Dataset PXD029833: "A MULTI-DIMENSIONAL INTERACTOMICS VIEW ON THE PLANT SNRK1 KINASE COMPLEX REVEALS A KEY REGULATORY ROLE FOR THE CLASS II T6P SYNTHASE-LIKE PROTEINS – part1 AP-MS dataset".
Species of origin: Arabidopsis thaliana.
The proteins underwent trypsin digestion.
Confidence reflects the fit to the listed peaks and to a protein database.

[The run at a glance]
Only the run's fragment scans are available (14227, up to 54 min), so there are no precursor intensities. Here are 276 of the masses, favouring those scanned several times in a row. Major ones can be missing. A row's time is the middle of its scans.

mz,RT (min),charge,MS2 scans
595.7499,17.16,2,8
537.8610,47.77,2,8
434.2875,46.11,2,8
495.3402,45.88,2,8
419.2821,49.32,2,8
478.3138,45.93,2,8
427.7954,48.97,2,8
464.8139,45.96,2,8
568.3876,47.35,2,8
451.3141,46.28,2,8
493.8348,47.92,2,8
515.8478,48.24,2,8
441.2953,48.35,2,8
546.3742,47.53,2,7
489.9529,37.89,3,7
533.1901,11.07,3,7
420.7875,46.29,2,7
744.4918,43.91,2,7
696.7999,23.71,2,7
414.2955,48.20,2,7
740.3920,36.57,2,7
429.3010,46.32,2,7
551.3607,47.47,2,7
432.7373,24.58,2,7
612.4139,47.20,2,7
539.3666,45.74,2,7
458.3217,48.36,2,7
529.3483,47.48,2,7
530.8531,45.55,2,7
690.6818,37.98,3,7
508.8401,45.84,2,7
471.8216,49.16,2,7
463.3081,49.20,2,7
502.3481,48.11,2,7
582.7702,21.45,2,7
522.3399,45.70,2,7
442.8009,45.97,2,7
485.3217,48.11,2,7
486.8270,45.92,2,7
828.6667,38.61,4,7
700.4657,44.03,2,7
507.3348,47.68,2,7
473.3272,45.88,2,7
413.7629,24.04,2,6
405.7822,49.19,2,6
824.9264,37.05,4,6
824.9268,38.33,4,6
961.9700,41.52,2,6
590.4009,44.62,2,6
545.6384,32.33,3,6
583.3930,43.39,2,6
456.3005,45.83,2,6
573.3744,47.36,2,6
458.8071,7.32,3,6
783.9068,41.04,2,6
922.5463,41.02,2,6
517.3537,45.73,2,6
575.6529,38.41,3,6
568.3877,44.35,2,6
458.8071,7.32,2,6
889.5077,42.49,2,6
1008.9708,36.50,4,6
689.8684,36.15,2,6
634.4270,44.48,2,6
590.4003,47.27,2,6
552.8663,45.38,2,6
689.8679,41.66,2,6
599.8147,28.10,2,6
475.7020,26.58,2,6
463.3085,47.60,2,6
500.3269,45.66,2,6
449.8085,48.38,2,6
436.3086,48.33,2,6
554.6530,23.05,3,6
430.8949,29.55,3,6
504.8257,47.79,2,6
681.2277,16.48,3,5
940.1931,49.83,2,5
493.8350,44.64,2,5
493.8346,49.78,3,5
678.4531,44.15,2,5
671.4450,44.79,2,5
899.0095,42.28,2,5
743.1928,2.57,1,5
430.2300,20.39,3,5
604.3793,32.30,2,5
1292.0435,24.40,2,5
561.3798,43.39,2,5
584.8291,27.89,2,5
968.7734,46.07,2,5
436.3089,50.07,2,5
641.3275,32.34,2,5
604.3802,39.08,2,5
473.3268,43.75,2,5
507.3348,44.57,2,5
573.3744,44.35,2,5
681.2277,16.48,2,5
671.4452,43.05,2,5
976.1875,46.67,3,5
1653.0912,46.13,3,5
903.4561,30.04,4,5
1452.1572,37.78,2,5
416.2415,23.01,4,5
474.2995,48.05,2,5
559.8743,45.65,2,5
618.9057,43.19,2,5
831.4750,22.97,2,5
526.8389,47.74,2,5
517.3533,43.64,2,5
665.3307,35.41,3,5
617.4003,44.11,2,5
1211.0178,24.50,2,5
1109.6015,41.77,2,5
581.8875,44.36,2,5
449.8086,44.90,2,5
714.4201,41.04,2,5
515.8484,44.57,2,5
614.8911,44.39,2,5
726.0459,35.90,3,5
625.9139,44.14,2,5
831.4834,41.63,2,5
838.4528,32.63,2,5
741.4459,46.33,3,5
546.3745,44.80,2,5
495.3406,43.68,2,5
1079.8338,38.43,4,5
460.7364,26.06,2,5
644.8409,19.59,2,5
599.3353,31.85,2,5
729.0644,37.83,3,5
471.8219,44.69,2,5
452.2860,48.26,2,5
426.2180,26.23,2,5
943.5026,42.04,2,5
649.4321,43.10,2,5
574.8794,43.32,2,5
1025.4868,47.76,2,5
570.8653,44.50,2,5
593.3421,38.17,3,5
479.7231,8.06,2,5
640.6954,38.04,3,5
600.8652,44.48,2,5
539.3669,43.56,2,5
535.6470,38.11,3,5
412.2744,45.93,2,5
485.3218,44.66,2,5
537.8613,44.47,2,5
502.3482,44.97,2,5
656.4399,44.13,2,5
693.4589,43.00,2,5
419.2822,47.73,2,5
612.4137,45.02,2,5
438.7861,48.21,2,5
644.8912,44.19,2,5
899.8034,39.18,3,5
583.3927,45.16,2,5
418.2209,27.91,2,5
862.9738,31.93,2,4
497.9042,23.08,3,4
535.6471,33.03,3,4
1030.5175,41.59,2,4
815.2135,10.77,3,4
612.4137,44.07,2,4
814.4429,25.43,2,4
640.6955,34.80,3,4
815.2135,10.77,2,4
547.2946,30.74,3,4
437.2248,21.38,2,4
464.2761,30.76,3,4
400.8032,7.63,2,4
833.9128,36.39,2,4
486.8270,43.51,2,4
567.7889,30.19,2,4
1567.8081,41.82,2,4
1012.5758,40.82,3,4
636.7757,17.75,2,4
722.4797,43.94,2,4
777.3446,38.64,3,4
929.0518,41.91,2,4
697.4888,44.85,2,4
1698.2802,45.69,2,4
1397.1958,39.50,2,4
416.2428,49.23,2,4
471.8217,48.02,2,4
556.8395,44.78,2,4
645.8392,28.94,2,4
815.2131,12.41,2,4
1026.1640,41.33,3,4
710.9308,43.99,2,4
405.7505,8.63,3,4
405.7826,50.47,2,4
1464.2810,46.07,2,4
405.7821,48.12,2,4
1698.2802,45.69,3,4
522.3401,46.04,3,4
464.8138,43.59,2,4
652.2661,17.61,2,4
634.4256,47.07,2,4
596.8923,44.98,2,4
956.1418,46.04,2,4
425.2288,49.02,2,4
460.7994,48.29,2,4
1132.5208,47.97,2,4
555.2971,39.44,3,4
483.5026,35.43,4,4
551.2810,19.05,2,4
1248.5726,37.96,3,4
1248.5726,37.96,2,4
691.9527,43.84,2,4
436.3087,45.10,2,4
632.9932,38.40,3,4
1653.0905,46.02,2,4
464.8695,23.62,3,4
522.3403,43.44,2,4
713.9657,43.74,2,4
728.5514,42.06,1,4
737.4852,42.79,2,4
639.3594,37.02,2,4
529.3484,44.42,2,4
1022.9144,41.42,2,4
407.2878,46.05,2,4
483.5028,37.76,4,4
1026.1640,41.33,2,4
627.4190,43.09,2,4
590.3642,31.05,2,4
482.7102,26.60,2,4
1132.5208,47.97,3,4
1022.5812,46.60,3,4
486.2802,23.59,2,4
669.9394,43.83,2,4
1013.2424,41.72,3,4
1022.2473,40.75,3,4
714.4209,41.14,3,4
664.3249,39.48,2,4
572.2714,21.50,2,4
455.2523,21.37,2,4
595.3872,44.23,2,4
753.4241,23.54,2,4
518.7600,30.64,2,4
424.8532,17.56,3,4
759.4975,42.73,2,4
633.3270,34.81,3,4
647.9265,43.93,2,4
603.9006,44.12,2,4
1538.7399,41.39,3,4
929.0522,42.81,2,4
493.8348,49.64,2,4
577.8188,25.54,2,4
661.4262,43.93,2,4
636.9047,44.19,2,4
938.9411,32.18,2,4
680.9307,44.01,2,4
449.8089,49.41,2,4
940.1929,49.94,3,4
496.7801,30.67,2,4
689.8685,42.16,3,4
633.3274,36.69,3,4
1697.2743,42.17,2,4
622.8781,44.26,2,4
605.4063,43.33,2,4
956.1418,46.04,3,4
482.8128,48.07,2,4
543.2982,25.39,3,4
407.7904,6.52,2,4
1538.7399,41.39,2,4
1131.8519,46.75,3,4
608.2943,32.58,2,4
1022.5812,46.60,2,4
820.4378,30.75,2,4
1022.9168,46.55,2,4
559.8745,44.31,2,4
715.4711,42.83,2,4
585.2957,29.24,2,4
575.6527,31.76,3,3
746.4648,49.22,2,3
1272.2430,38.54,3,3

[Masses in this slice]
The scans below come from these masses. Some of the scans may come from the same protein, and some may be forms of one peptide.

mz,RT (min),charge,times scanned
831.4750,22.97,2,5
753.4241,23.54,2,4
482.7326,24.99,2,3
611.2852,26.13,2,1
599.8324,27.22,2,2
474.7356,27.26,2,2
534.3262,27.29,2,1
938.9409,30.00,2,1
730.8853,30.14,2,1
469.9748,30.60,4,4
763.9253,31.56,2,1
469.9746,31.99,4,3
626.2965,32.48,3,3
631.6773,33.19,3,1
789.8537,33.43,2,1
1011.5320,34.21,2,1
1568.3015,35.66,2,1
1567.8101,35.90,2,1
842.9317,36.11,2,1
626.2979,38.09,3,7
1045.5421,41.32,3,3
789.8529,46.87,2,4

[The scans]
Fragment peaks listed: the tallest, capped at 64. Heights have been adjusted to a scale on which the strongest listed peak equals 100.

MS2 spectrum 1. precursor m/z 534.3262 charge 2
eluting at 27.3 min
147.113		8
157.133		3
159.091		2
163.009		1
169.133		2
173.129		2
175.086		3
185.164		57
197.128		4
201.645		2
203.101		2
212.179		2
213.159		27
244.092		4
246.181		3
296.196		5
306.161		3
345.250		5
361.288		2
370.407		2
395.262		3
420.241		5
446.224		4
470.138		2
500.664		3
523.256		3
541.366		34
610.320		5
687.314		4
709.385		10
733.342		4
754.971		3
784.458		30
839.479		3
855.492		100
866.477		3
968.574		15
Putative IDs:
  VLANEPVVVK (very high)
Peak annotations: y8 855.49, a2 185.16, y5 541.37, y7 784.46, b2 213.16, y9 968.57, y1 147.11, y3 345.25, int(PVV) 296.20, int(PV) 197.13, int(NE) 244.09, y2 246.18, int(PVVV) 395.26, int(PV-28) 169.13

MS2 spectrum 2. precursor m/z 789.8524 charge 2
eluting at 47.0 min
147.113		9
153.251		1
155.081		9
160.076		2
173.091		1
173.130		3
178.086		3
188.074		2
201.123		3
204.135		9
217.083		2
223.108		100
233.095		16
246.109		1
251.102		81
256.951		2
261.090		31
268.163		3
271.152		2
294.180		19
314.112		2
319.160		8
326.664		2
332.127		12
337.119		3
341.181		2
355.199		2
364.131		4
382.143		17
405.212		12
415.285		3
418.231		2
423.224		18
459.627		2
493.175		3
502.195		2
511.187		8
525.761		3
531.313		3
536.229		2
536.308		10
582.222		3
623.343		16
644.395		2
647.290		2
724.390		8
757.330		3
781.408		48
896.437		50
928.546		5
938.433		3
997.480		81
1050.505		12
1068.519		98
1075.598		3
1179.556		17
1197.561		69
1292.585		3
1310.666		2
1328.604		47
Putative IDs:
  SYMEATDGTSIEFK (very high)
Peak annotations: a2 223.11, y10 1068.52, b2 251.10, y9 997.48, y11 1197.56, y8 896.44, y7 781.41, y12 1328.60, int(ME) 261.09, y2 294.18, y3 423.22, b3 382.14, y11-18 1179.56, y5 623.34, int(ME-28) 233.10, y10-18 1050.51, int(MEA) 332.13, y3-18 405.21, y4 536.31, int(AT-18) 155.08, y1 147.11, b4 511.19, y6 724.39, b3-18 364.13, int(SI) 201.12, b4-18 493.18, b5 582.22, int(SI-28) 173.13, y10-18(2+) 525.76, int(TD) 217.08, int(GTS) 246.11, int(AT) 173.09

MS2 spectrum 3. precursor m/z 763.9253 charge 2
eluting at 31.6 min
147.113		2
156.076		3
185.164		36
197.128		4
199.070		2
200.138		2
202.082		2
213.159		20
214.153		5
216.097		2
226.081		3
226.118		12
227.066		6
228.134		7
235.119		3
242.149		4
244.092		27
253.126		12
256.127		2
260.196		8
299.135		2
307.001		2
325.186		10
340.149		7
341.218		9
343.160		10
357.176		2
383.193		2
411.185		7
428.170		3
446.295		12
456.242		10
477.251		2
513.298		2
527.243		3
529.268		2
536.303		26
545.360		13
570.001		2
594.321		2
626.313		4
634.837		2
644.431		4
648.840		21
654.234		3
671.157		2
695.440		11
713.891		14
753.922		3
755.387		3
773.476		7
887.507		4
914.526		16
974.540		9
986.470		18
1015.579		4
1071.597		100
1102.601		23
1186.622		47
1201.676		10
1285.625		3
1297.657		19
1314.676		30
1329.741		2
Putative IDs:
  IVQDPSNEVVSVLK (very high)
Peak annotations: y10 1071.60, y11 1186.62, a2 185.16, y12 1314.68, int(QD) 244.09, y10(2+) 536.30, y12-18(2+) 648.84, b2 213.16, y12-17 1297.66, y5 545.36, y4 446.30, int(VQD) 343.16, b4 456.24, b3 341.22, y9 974.54, y2 260.20, y7 773.48, int(VQ) 228.13, y6 644.43, int(PSNEVV) 626.31, y8 887.51, int(PSNEV) 527.24, int(SN) 202.08, int(QD-28) 216.10, y1 147.11, int(PSN) 299.14, int(VQ-28) 200.14

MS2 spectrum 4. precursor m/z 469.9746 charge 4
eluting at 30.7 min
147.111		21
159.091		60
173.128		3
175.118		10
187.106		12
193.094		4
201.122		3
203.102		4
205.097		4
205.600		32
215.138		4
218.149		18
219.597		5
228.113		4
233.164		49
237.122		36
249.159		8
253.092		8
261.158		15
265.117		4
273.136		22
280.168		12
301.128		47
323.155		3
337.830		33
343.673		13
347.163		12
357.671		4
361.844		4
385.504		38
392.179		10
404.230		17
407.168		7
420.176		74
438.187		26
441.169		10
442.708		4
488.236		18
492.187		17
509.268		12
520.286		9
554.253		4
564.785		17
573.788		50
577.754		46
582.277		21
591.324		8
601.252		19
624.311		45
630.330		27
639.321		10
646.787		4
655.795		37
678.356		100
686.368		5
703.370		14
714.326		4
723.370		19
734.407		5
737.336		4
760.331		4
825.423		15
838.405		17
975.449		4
Putative IDs:
  HYHYISTHDVGYWAK (very high)
Peak annotations: b3-18 420.18, immonium W 159.09, b2 301.13, b9(2+) 577.75, y5 624.31, b9(3+) 385.50, b11(2+) 655.80, b3 438.19, a2 273.14, y10(2+) 582.28, y1 147.11, y6 723.37, b4 601.25, y2 218.15, y8(2+) 488.24, y7 838.41, y3 404.23, b8(3+) 347.16, int(STHD) 441.17, b6-18(2+) 392.18, int(HD) 253.09, int(GYW) 407.17, b3(2+) 219.60, b7-18(2+) 442.71, b5 714.33, b5(2+) 357.67, b12(2+) 737.34, b11-18(2+) 646.79, y2-17 201.12

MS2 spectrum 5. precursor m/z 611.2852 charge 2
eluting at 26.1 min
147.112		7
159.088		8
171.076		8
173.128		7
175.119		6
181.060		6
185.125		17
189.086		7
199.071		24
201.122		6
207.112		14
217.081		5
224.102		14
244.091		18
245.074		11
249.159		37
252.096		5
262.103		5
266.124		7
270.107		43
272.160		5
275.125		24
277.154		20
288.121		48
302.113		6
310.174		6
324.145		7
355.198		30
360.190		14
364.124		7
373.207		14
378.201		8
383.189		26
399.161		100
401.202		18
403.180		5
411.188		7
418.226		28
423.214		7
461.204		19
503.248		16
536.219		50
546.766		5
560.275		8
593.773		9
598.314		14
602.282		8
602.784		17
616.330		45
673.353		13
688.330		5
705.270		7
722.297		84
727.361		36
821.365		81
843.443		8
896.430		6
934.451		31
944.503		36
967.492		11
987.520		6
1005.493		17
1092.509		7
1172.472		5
Putative IDs:
  ESALVWHHQD (very high)
Peak annotations: y3 399.16, y5 722.30, y6 821.37, y4 536.22, b3 288.12, b3-18 270.11, y7 934.45, b4-18 383.19, int(HH) 275.13, b2-18 199.07, int(WHH) 461.20, y2-18 244.09, b4 401.20, y8 1005.49, y8(2+) 503.25, a4 373.21, y2-17 245.07, precursor-18(2+) 602.28, int(VWHH) 560.28, int(WH) 324.15, int(HQ) 266.12, a2 189.09, y9 1092.51, y6(2+) 411.19, int(VWH) 423.21, y5-17 705.27, int(SAL) 272.16, y2 262.10, y9(2+) 546.77, b2 217.08, int(HHQ) 403.18

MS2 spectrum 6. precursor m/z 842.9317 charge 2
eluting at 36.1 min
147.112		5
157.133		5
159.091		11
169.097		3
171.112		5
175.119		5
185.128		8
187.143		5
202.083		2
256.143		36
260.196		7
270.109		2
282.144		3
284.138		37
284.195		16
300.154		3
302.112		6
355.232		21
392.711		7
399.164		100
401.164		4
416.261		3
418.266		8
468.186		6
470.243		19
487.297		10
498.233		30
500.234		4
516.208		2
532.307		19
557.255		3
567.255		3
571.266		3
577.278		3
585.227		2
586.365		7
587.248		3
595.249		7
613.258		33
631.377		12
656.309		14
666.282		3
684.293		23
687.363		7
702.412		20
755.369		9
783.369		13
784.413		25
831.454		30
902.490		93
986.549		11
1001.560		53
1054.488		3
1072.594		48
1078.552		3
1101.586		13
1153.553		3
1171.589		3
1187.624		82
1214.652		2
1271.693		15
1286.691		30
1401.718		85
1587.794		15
Putative IDs:
  PWDVDAVAEAVNSALK (very high)
Peak annotations: b3 399.16, y9 902.49, y14 1401.72, y12 1187.62, y10 1001.56, y11 1072.59, b2 284.14, a2 256.14, b5 613.26, y13 1286.69, b4 498.23, y8 831.45, b6 684.29, y7 702.41, y5 532.31, y15 1587.79, b7 783.37, y6 631.38, immonium W 159.09, a7 755.37, int(AL) 185.13, y4 418.27, y2 260.20, b5-18 595.25, int(WD) 302.11, int(AL-28) 157.13, y1 147.11, int(AV) 171.11, int(DVDA) 401.16, b6-18 666.28, b11 1153.55, int(VAE) 300.15, int(VAE-18) 282.14, b10 1054.49, int(NS) 202.08, int(WDVD) 516.21

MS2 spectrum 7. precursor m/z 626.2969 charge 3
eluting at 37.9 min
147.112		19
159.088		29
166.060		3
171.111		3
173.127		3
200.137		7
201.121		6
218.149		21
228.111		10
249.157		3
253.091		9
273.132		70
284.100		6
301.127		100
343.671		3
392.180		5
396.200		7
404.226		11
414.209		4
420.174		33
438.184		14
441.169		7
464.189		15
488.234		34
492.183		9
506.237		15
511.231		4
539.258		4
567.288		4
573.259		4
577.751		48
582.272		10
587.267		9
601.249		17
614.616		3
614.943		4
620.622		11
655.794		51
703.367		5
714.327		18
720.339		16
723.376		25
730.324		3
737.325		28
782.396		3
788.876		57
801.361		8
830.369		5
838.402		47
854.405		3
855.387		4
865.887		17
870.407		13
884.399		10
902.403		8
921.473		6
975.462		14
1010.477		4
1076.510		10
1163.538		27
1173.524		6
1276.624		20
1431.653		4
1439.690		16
The same neutral mass as scan 4, at another charge, but 7 min later. The peaks in common include that scan's b12(2+), y1, y2, y3, y6, y7, y8(2+) and y10(2+).
Putative IDs:
  HYHYISTHDVGYWAK (very high)
Peak annotations: b2 301.13, a2 273.13, y13(2+) 788.88, b11(2+) 655.79, b9(2+) 577.75, y7 838.40, y8(2+) 488.23, b3-18 420.17, immonium W 159.09, b12(2+) 737.33, y10 1163.54, y6 723.38, y2 218.15, y11 1276.62, y1 147.11, b5 714.33, b14(2+) 865.89, b4 601.25, y12(2+) 720.34, y12 1439.69, int(YHY) 464.19, int(VGYW) 506.24, b3 438.18, y8 975.46, y14(2+) 870.41, y3 404.23, precursor-17(3+) 620.62, y9 1076.51, y10(2+) 582.27, b7-18 884.40, int(HD) 253.09, b7 902.40, b6 801.36, y2-18 200.14, int(STHD) 441.17, y2-17 201.12, b6-18(2+) 392.18, b13(2+) 830.37, y4 567.29, int(HYI) 414.21, b8-18(2+) 511.23

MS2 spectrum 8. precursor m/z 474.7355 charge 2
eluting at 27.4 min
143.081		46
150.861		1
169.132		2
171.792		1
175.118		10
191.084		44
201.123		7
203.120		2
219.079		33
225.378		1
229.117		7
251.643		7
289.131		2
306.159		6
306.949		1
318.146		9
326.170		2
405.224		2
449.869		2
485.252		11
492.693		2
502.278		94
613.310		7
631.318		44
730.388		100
Putative IDs:
  SMVEPVMR (very high)
Peak annotations: y6 730.39, y4 502.28, y5 631.32, a2 191.08, b2 219.08, y4-17 485.25, y1 175.12, b3 318.15, int(VE) 229.12, int(VE-28) 201.12, y4(2+) 251.64, y5-18 613.31, y2 306.16, y2-17 289.13, y3 405.22, int(VEP) 326.17

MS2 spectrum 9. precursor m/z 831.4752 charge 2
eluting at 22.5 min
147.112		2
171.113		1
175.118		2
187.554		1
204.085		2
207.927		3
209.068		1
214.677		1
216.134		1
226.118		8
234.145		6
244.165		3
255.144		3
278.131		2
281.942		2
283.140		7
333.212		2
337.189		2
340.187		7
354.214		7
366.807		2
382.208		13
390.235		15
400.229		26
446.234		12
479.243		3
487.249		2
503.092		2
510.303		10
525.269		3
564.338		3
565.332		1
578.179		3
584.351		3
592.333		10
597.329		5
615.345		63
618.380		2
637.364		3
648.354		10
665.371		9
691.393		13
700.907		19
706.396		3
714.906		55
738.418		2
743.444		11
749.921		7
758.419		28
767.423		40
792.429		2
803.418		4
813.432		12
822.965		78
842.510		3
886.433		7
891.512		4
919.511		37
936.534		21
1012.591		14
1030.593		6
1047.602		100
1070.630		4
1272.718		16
Putative IDs:
  RGQHIVEVKPQGVSK (very high)
Peak annotations: b9 1047.60, precursor-17(2+) 822.97, y6 615.35, b13(2+) 714.91, b8 919.51, b14(2+) 758.42, b11 1272.72, y4 390.24, b6 691.39, int(PQGV) 382.21, y7 743.44, b5 592.33, b12(2+) 665.37, int(PQ) 226.12, int(PQG) 283.14, int(KPQ) 354.21, b14-17(2+) 749.92, b9-17 1030.59, y2 234.15, y6-18 597.33, a8 891.51, y10 1070.63, b7-17 803.42, b4 479.24, y8 842.51, b13-17(2+) 706.40, a5 564.34, y3 333.21, y1 147.11, y2-18 216.13

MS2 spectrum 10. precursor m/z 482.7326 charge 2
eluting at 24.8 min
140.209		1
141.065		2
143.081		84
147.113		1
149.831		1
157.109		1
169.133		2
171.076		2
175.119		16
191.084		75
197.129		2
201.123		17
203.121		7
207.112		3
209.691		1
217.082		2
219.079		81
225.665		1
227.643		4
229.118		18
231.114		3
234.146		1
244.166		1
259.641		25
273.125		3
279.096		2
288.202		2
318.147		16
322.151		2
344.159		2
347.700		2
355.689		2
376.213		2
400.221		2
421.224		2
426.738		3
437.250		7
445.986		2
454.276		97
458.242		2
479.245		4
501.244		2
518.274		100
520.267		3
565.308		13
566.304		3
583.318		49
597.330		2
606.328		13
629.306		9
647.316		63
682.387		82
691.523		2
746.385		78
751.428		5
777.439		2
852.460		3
Compared with scan 8, the neutral mass is about 15.99 Da heavier. Shared peaks include scan 8's b2, b3 and y1. Moved by the same mass, divided by the ion's charge: that scan's y2 to 322.15, y3 to 421.22, y4 to 518.27, y4(2+) to 259.64, y5 to 647.32.
Putative IDs:
  SMVEPVM[Oxidation]R (very high)
Peak annotations: y4 518.27, y4-64 454.28, y6-64 682.39, b2 219.08, y6 746.39, a2 191.08, y5 647.32, y5-64 583.32, y4(2+) 259.64, int(VE) 229.12, int(VE-28) 201.12, y1 175.12, b3 318.15, y5-18 629.31, int(MV-28) 203.12, y4-64(2+) 227.64, int(MV) 231.11, y3 421.22, y4-17 501.24, int(PV-28) 169.13, y2 322.15, int(PV) 197.13, y1-18 157.11

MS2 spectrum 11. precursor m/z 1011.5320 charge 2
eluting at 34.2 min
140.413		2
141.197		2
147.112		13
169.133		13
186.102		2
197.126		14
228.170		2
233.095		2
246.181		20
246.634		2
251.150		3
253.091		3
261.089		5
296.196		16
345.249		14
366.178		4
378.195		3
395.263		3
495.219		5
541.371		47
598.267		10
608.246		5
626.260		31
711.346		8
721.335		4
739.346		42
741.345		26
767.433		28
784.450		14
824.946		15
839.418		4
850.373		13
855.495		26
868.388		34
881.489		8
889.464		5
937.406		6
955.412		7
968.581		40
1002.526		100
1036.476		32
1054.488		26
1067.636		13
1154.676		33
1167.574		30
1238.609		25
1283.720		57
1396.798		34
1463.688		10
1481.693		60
Against scan 1, the neutral mass is about 954.41 Da heavier. The peaks in common include that scan's y1, y2, y3, y5, y7, y8 and y9. Moved by the same mass: scan 1's b2 to 1167.57 (b10 here).
Putative IDs:
  EMLDHLESVLANEPVVVK (very high)
Peak annotations: precursor-18(2+) 1002.53, b13 1481.69, y12 1283.72, y5 541.37, b6 739.35, y9 968.58, b7 868.39, y13 1396.80, y11 1154.68, b9-18 1036.48, b5 626.26, b10 1167.57, y14(2+) 767.43, y8 855.50, b9 1054.49, b13(2+) 741.35, b11 1238.61, y2 246.18, int(PVV) 296.20, y15(2+) 824.95, int(PV) 197.13, y3 345.25, y7 784.45, y10 1067.64, int(PV-28) 169.13, y1 147.11, b7-18 850.37, b13-18 1463.69, a5 598.27, a6 711.35, y16(2+) 881.49, b8 955.41, b8-18 937.41, int(DHLE) 495.22, b5-18 608.25, b2 261.09, b6-18 721.34, b15(2+) 839.42, int(LDH) 366.18, int(HL) 251.15, int(PVVV) 395.26, int(DH) 253.09, y2-18 228.17, a2 233.10

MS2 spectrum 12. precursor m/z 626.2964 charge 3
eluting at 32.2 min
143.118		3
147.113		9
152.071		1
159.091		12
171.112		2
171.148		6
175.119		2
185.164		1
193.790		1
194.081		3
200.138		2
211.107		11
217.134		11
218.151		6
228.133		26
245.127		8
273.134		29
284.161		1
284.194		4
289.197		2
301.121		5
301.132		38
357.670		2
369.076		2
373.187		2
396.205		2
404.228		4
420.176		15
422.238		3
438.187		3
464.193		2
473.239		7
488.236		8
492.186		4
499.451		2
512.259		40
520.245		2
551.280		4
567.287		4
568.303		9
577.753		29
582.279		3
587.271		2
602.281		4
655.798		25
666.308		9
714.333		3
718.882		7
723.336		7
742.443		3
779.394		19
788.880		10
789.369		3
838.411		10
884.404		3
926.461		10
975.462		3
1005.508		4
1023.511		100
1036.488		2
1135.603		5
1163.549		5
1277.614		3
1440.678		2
Same precursor as scan 7, but 6 min earlier. Shared peaks include scan 7's y3, y4, y7, y8, y8(2+), y10, y10(2+) and y13(2+).
Putative IDs:
  HYHYISTHDVGYWAK (very high)
Peak annotations: b2 301.13, a2 273.13, b9(2+) 577.75, b11(2+) 655.80, b3-18 420.18, immonium W 159.09, y7 838.41, y13(2+) 788.88, y1 147.11, y8(2+) 488.24, y2 218.15, y10 1163.55, y3 404.23, y4 567.29, y8 975.46, b3 438.19, y10(2+) 582.28, b5 714.33, b7-18 884.40, b8(2+) 520.25, int(YHY) 464.19, y2-18 200.14, b5(2+) 357.67

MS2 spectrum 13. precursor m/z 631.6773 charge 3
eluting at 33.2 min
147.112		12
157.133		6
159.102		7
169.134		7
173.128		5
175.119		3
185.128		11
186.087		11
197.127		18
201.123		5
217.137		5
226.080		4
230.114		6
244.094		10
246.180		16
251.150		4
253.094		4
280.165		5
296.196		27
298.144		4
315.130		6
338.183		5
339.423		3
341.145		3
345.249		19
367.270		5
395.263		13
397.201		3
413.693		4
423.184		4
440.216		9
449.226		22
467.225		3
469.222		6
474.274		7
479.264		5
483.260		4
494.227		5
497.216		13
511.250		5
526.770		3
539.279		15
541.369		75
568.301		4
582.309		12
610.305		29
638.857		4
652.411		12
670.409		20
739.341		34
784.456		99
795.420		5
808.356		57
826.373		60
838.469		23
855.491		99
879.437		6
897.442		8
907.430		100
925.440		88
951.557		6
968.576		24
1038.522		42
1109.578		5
Against scan 11, this peptide measures about 129.04 Da lighter. Shared peaks include that scan's y1, y2, y3, y5, y7, y8 and y9. Moved by the same mass: that scan's b5 to 497.22 (b4 here), b6 to 610.31 (b5 here), b7 to 739.34 (b6 here), b8 to 826.37 (b7 here), b9 to 925.44 (b8 here).
Putative IDs:
  MLDHLESVLANEPVVVK (very high)
Peak annotations: b8-18 907.43, y8 855.49, y7 784.46, b8 925.44, y5 541.37, b7 826.37, b7-18 808.36, b9 1038.52, b6 739.34, b5 610.31, int(PVV) 296.20, y9 968.58, y8-17 838.47, y6 670.41, y3 345.25, int(PV) 197.13, y2 246.18, b4 497.22, int(PVVV) 395.26, a5 582.31, y1 147.11, int(LA) 185.13, int(AN) 186.09, int(NE) 244.09, int(NEPV) 440.22, a8 897.44, int(PV-28) 169.13, int(LA-28) 157.13, a4 469.22, int(ANE) 315.13, y9-17 951.56, y3(2+) 173.13, int(LDHL) 479.26, a2 217.14, int(DH) 253.09, b7(2+) 413.69, int(HL) 251.15, int(NE-18) 226.08, int(HLES) 467.23, int(NEP) 341.15

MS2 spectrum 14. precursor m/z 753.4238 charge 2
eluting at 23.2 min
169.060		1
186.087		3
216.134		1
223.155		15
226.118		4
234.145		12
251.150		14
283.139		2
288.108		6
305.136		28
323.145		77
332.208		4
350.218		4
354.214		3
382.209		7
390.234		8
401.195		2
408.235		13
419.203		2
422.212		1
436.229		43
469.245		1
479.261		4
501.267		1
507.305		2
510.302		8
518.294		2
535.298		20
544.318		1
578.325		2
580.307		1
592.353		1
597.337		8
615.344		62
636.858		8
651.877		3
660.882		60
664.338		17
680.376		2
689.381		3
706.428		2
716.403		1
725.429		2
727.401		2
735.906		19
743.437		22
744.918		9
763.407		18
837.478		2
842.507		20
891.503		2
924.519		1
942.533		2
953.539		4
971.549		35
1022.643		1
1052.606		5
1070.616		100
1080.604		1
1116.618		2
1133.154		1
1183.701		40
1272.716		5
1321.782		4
Relative to scan 9, the neutral mass is about 156.10 Da lighter. Shared peaks include scan 9's y2, y4, y6, y7, y8 and y10. Moved by the same mass: scan 9's b4 to 323.15 (b3 here), b5 to 436.23 (b4 here), b6 to 535.30 (b5 here), b8 to 763.41 (b7 here), b9 to 891.50 (b8 here).
Putative IDs:
  GQHIVEVKPQGVSK (very high)
Peak annotations: y10 1070.62, b3 323.15, y6 615.34, y12(2+) 660.88, b4 436.23, y11 1183.70, y9 971.55, b3-18 305.14, y7 743.44, b5 535.30, y8 842.51, b7 763.41, b6 664.34, int(HI-28) 223.16, int(HI) 251.15, a4 408.24, y2 234.15, precursor-17(2+) 744.92, y6-18 597.34, b12(2+) 636.86, y4 390.23, b7(2+) 382.21, y10-18 1052.61, y9-18 953.54, int(HIV) 350.22, int(PQ) 226.12, int(HIVE) 479.26, b2 186.09, int(KPQ) 354.21, y12-18(2+) 651.88, b10 1116.62, a5 507.31, b8 891.50, y5 518.29, y7-18 725.43, int(PQG) 283.14, b4-17 419.20, b13(2+) 680.38, y2-18 216.13, y5-17 501.27, b2-17 169.06, y13-17(2+) 716.40, y11(2+) 592.35

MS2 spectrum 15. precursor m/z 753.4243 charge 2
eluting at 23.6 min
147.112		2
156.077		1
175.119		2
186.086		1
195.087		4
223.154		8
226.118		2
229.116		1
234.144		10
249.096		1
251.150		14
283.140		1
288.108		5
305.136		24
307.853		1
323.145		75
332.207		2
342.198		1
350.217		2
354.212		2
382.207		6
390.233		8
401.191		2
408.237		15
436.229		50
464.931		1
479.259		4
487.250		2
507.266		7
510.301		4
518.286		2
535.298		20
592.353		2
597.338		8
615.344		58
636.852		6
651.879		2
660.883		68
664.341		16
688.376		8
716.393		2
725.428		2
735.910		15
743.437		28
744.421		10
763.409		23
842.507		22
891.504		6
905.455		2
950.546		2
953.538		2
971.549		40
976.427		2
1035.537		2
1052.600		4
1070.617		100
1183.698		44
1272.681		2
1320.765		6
The same precursor as scan 14 and at about the same time. The peaks in common include that scan's y6, y7, y8, y9, y10, y11, y11(2+) and y12(2+).
Putative IDs:
  GQHIVEVKPQGVSK (very high)
Peak annotations: y10 1070.62, b3 323.15, y12(2+) 660.88, y6 615.34, b4 436.23, y11 1183.70, y9 971.55, y7 743.44, b3-18 305.14, b7 763.41, y8 842.51, b5 535.30, b6 664.34, a4 408.24, int(HI) 251.15, precursor-18(2+) 744.42, y2 234.14, int(HI-28) 223.15, y4 390.23, y6-18 597.34, b12(2+) 636.85, b7(2+) 382.21, y12 1320.77, b8 891.50, int(HIVE) 479.26, y10-18 1052.60, y11(2+) 592.35, y9-18 953.54, int(PQ) 226.12, int(HIV) 350.22, y1 147.11, y5 518.29, int(KPQ) 354.21, y12-18(2+) 651.88, y13-17(2+) 716.39, y7-18 725.43, b2 186.09, int(PQG) 283.14, int(VE) 229.12

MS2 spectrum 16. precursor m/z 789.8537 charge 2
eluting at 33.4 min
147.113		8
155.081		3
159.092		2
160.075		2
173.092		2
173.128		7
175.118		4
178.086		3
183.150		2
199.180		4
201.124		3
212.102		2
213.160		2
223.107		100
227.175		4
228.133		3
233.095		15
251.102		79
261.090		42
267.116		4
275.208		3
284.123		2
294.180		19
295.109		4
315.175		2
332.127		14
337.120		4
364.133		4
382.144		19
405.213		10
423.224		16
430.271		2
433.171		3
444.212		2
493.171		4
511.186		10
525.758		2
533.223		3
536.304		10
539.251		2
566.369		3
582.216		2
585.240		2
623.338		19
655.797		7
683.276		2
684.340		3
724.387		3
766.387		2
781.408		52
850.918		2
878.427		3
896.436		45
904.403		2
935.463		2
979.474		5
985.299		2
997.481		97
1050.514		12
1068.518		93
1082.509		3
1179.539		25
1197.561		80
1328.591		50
Same precursor as scan 2, but 14 min earlier. Recurring here: that scan's y5, y6, y7, y8, y9, y10, y11 and y12.
Putative IDs:
  SYMEATDGTSIEFK (very high)
Peak annotations: a2 223.11, y9 997.48, y10 1068.52, y11 1197.56, b2 251.10, y7 781.41, y12 1328.59, y8 896.44, int(ME) 261.09, y11-18 1179.54, y2 294.18, b3 382.14, y5 623.34, y3 423.22, b2-18 233.10, int(MEA) 332.13, y10-18 1050.51, y3-18 405.21, y4 536.30, b4 511.19, y1 147.11, int(SI-28) 173.13, y12-18(2+) 655.80, y9-18 979.47, b4-18 493.17, b3-18 364.13, int(YM) 295.11, int(YM-28) 267.12, y6 724.39, int(MEAT) 433.17, int(SI) 201.12, int(AT-18) 155.08, y8-18 878.43, y10-18(2+) 525.76, b5 582.22, b6 683.28, int(AT) 173.09

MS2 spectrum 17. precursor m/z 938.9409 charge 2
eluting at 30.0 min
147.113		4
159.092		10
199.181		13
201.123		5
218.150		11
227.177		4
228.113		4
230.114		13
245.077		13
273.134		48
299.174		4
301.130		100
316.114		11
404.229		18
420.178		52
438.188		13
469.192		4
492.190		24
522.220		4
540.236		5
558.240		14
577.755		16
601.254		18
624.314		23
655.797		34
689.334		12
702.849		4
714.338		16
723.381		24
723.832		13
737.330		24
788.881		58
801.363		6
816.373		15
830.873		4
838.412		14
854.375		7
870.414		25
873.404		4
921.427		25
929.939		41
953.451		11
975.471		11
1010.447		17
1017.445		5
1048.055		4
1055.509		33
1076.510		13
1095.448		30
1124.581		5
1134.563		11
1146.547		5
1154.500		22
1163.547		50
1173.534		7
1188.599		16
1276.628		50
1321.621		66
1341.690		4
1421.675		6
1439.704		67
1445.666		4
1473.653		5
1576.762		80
Same neutral mass as scan 12, at another charge, but 2 min earlier. The peaks in common include scan 12's b11(2+), y1, y2, y3, y7, y8, y10 and y13(2+).
Putative IDs:
  HYHYISTHDVGYWAK (very high)
Peak annotations: b2 301.13, y13 1576.76, y12 1439.70, y13(2+) 788.88, b3-18 420.18, y11 1276.63, y10 1163.55, a2 273.13, precursor-18(2+) 929.94, b11(2+) 655.80, y14(2+) 870.41, b12(2+) 737.33, y6 723.38, y5 624.31, b9 1154.50, b4 601.25, y3 404.23, b9(2+) 577.76, b5 714.34, y7 838.41, b3 438.19, y9 1076.51, y8 975.47, y2 218.15, immonium W 159.09, b6 801.36, y12-18 1421.68, b12 1473.65, y2-17 201.12, a12 1445.67, y1 147.11

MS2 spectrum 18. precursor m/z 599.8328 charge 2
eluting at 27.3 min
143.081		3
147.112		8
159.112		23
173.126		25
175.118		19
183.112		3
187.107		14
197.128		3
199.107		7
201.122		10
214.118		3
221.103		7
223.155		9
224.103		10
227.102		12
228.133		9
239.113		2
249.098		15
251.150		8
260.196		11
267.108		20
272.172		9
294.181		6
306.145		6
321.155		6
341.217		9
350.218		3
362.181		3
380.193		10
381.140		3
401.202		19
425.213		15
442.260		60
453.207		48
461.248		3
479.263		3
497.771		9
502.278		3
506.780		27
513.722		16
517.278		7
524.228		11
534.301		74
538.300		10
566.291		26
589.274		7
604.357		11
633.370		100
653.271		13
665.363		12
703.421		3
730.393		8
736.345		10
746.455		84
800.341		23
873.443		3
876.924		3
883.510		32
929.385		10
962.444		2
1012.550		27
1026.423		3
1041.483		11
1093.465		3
Putative IDs:
  SVEHIVPVYR (very high)
Peak annotations: y5 633.37, y6 746.46, y4 534.30, y7(2+) 442.26, b4 453.21, y7 883.51, y8 1012.55, y8(2+) 506.78, b5 566.29, a2 159.11, int(EH) 267.11, y1 175.12, int(EH-18) 249.10, a4 425.21, b2 187.11, b6 665.36, int(EHI) 380.19, a5 538.30, int(HI-28) 223.16, y8-18(2+) 497.77, int(HI) 251.15, y4-17 517.28, y2-17 321.16, int(VP) 197.13, int(EHI-18) 362.18, int(HIV) 350.22, int(EH-28) 239.11

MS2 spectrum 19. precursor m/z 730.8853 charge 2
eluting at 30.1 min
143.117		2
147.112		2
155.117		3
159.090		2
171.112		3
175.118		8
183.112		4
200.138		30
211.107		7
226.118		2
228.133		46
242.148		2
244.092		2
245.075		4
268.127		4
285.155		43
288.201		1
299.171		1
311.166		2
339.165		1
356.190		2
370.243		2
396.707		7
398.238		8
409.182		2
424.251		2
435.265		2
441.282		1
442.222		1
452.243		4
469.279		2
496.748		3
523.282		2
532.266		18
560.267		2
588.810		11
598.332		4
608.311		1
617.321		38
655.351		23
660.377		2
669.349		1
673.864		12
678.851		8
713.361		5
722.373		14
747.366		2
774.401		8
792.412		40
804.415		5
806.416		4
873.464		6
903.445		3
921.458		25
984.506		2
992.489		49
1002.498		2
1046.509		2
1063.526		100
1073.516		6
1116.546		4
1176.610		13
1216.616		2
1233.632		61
Putative IDs:
  NLGIAAEHGYFIR (low)
  NLGLAAEHGYFIR (low)
I/L variants: identical fragment masses.
Peak annotations (best match): y9 1063.53, y11 1233.63, y8 992.49, b2 228.13, b3 285.16, y6 792.41, y11(2+) 617.32, a2 200.14, y7 921.46, y5 655.35, y9(2+) 532.27, precursor-17(2+) 722.37, y10 1176.61, y12(2+) 673.86, y10(2+) 588.81, b4 398.24, y1 175.12, y6(2+) 396.71, b2-17 211.11, b5-17 452.24, y4 598.33, b3-17 268.13, b8 806.42, y7-18 903.45, int(LG) 171.11, y8(2+) 496.75, a4 370.24, y3 435.27, int(LG-28) 143.12, b6-17 523.28, b5 469.28, y11-17 1216.62, y9-17 1046.51, int(AAEH) 409.18, int(GIA) 242.15, y11-18(2+) 608.31, y2 288.20, a5 441.28, b7 669.35

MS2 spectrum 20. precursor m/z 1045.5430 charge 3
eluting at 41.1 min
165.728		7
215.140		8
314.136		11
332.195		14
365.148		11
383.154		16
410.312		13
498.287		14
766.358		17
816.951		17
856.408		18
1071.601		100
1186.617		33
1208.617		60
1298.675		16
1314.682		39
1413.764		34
Relative to scan 3, this peptide measures about 1607.77 Da heavier. Recurring here: scan 3's y10, y11 and y12.
Putative IDs:
  AIFLDYDGTLVPESSIVQDPSNEVVSVLK (low)
Peak annotations: y10 1071.60, b11 1208.62, y12 1314.68, y13 1413.76, y11 1186.62, b3 332.20, int(PES) 314.14, y4-17(2+) 215.14

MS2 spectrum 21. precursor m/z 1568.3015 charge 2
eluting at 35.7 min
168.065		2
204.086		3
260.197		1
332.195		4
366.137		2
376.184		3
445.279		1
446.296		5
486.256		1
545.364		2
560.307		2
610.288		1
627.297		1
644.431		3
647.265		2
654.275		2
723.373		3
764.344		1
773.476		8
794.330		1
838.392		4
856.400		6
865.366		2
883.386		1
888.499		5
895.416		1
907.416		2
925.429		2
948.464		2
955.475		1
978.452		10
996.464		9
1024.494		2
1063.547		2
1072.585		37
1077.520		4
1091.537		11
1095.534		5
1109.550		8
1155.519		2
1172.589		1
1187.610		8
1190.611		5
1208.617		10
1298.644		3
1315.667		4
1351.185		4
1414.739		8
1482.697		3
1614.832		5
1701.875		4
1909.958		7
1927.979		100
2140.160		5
Against scan 3, the neutral mass is about 1608.75 Da heavier. Recurring here: that scan's y2, y4, y5, y6 and y7.
Putative IDs:
  AIFLDYDGTLVPESSIVQDPSN[Deamidated]EVVSVLK (very high)
Peak annotations: y18 1927.98, y10 1072.59, b10-18 1091.54, b11 1208.62, b9-18 978.45, b9 996.46, y7 773.48, y11 1187.61, y13 1414.74, b10 1109.55, y18-18 1909.96, y8 888.50, b11-18 1190.61, y4 446.30, y16 1701.88, b7 838.39, b3 332.20, y12 1315.67, y12-17 1298.64, b6 723.37, y6 644.43, int(FLD) 376.18, b5 560.31, y5 545.36, b4 445.28, b8 895.42, int(PSN[Deamidated]EVV) 627.30, y2 260.20

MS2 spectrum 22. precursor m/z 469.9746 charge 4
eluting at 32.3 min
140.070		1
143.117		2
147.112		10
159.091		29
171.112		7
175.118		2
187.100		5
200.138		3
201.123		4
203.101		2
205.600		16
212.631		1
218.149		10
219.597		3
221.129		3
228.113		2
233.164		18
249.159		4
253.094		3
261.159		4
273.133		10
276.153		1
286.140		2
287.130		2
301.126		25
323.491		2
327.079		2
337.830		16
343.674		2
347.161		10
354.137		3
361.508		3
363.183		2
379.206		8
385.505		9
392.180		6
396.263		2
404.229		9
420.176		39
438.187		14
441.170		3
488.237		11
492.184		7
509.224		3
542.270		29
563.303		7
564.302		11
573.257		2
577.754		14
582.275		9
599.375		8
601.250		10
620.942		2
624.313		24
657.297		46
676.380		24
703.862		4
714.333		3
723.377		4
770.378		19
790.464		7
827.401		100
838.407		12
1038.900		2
The same precursor as scan 4, but 2 min later. Recurring here: scan 4's y1, y2, y3, y5, y6, y7, y8(2+) and y10(2+).
Putative IDs:
  HYHYISTHDVGYWAK (very high)
Peak annotations: b3-18 420.18, immonium W 159.09, b2 301.13, y5 624.31, b9(2+) 577.75, b3 438.19, y7 838.41, y8(2+) 488.24, a2 273.13, b8(3+) 347.16, y1 147.11, y2 218.15, b4 601.25, y10(2+) 582.28, y3 404.23, b9(3+) 385.51, b6-18(2+) 392.18, y6 723.38, y2-17 201.12, int(STHD) 441.17, b5 714.33, int(HD) 253.09, int(THD) 354.14, b3(2+) 219.60, y2-18 200.14, a4 573.26

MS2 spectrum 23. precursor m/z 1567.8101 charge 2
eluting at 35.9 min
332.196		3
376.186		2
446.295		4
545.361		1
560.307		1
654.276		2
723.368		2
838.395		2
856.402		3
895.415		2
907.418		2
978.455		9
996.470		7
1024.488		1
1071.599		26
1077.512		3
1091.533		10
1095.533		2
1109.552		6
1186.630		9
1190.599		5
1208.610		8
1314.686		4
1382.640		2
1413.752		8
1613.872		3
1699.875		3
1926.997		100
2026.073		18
Against scan 21, the neutral mass is about 0.98 Da lighter. Shared peaks include scan 21's b6, b7, b8, b9, b10, b11, y4 and y5. Shifted by that mass: that scan's y10 to 1071.60, y11 to 1186.63, y12 to 1314.69, y13 to 1413.75, y18 to 1927.00.
Putative IDs:
  AIFLDYDGTLVPESSIVQDPSNEVVSVLK (very high)
Peak annotations: y18 1927.00, y10 1071.60, y19 2026.07, b10-18 1091.53, b9-18 978.46, y11 1186.63, b11 1208.61, y13 1413.75, b9 996.47, b10 1109.55, b11-18 1190.60, y12 1314.69, y4 446.30, y15 1613.87, b3 332.20, b7 838.40, b6 723.37, b8 895.42, int(FLD) 376.19, b5 560.31, y5 545.36

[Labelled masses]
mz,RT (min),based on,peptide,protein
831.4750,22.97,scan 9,RGQHIVEVKPQGVSK,TPS8 (or a close relative)
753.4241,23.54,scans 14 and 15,GQHIVEVKPQGVSK,TPS8 (or a close relative)
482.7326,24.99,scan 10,SMVEPVM[Oxidation]R,TPS8
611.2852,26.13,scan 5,ESALVWHHQD,TPS8 (or a close relative)
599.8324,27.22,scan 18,SVEHIVPVYR,TPS8
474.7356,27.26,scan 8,SMVEPVMR,TPS8
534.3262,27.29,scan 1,VLANEPVVVK,TPS8 (or a close relative)
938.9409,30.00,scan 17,HYHYISTHDVGYWAK,TPS8
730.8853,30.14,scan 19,NLGIAAEHGYFIR (I or L uncertain),TPS8 (or a close relative)
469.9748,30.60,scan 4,HYHYISTHDVGYWAK,TPS8
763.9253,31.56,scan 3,IVQDPSNEVVSVLK,TPS8
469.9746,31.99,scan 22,HYHYISTHDVGYWAK,TPS8
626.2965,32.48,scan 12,HYHYISTHDVGYWAK,TPS8
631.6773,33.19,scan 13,MLDHLESVLANEPVVVK,TPS8
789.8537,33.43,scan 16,SYMEATDGTSIEFK,TPS8
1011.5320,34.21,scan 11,EMLDHLESVLANEPVVVK,TPS8
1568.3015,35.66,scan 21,AIFLDYDGTLVPESSIVQDPSN[Deamidated]EVVSVLK,TPS8
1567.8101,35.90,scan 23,AIFLDYDGTLVPESSIVQDPSNEVVSVLK,TPS8
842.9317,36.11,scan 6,PWDVDAVAEAVNSALK,TPS8
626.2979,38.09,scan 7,HYHYISTHDVGYWAK,TPS8
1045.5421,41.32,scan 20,AIFLDYDGTLVPESSIVQDPSNEVVSVLK (uncertain),"TPS8, if the peptide is right"
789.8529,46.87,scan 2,SYMEATDGTSIEFK,TPS8

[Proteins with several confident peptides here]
- Scans 1, 2, 3, 4, 5, 6, 7, 8, 9, 10, 11, 12, 13, 14, 15, 16, 17, 18, 19, 21, 22 and 23: 14 peptides of Probable alpha,alpha-trehalose-phosphate synthase [UDP-forming] 8 (TPS8, Q0WUI9). These scans cover residues 491-506, 519-533, 573-582, 588-616, 646-658, 678-709 and 721-753 of its 856 residues. 5 of the peptides could also come from a close relative. Scan 20 may belong here too.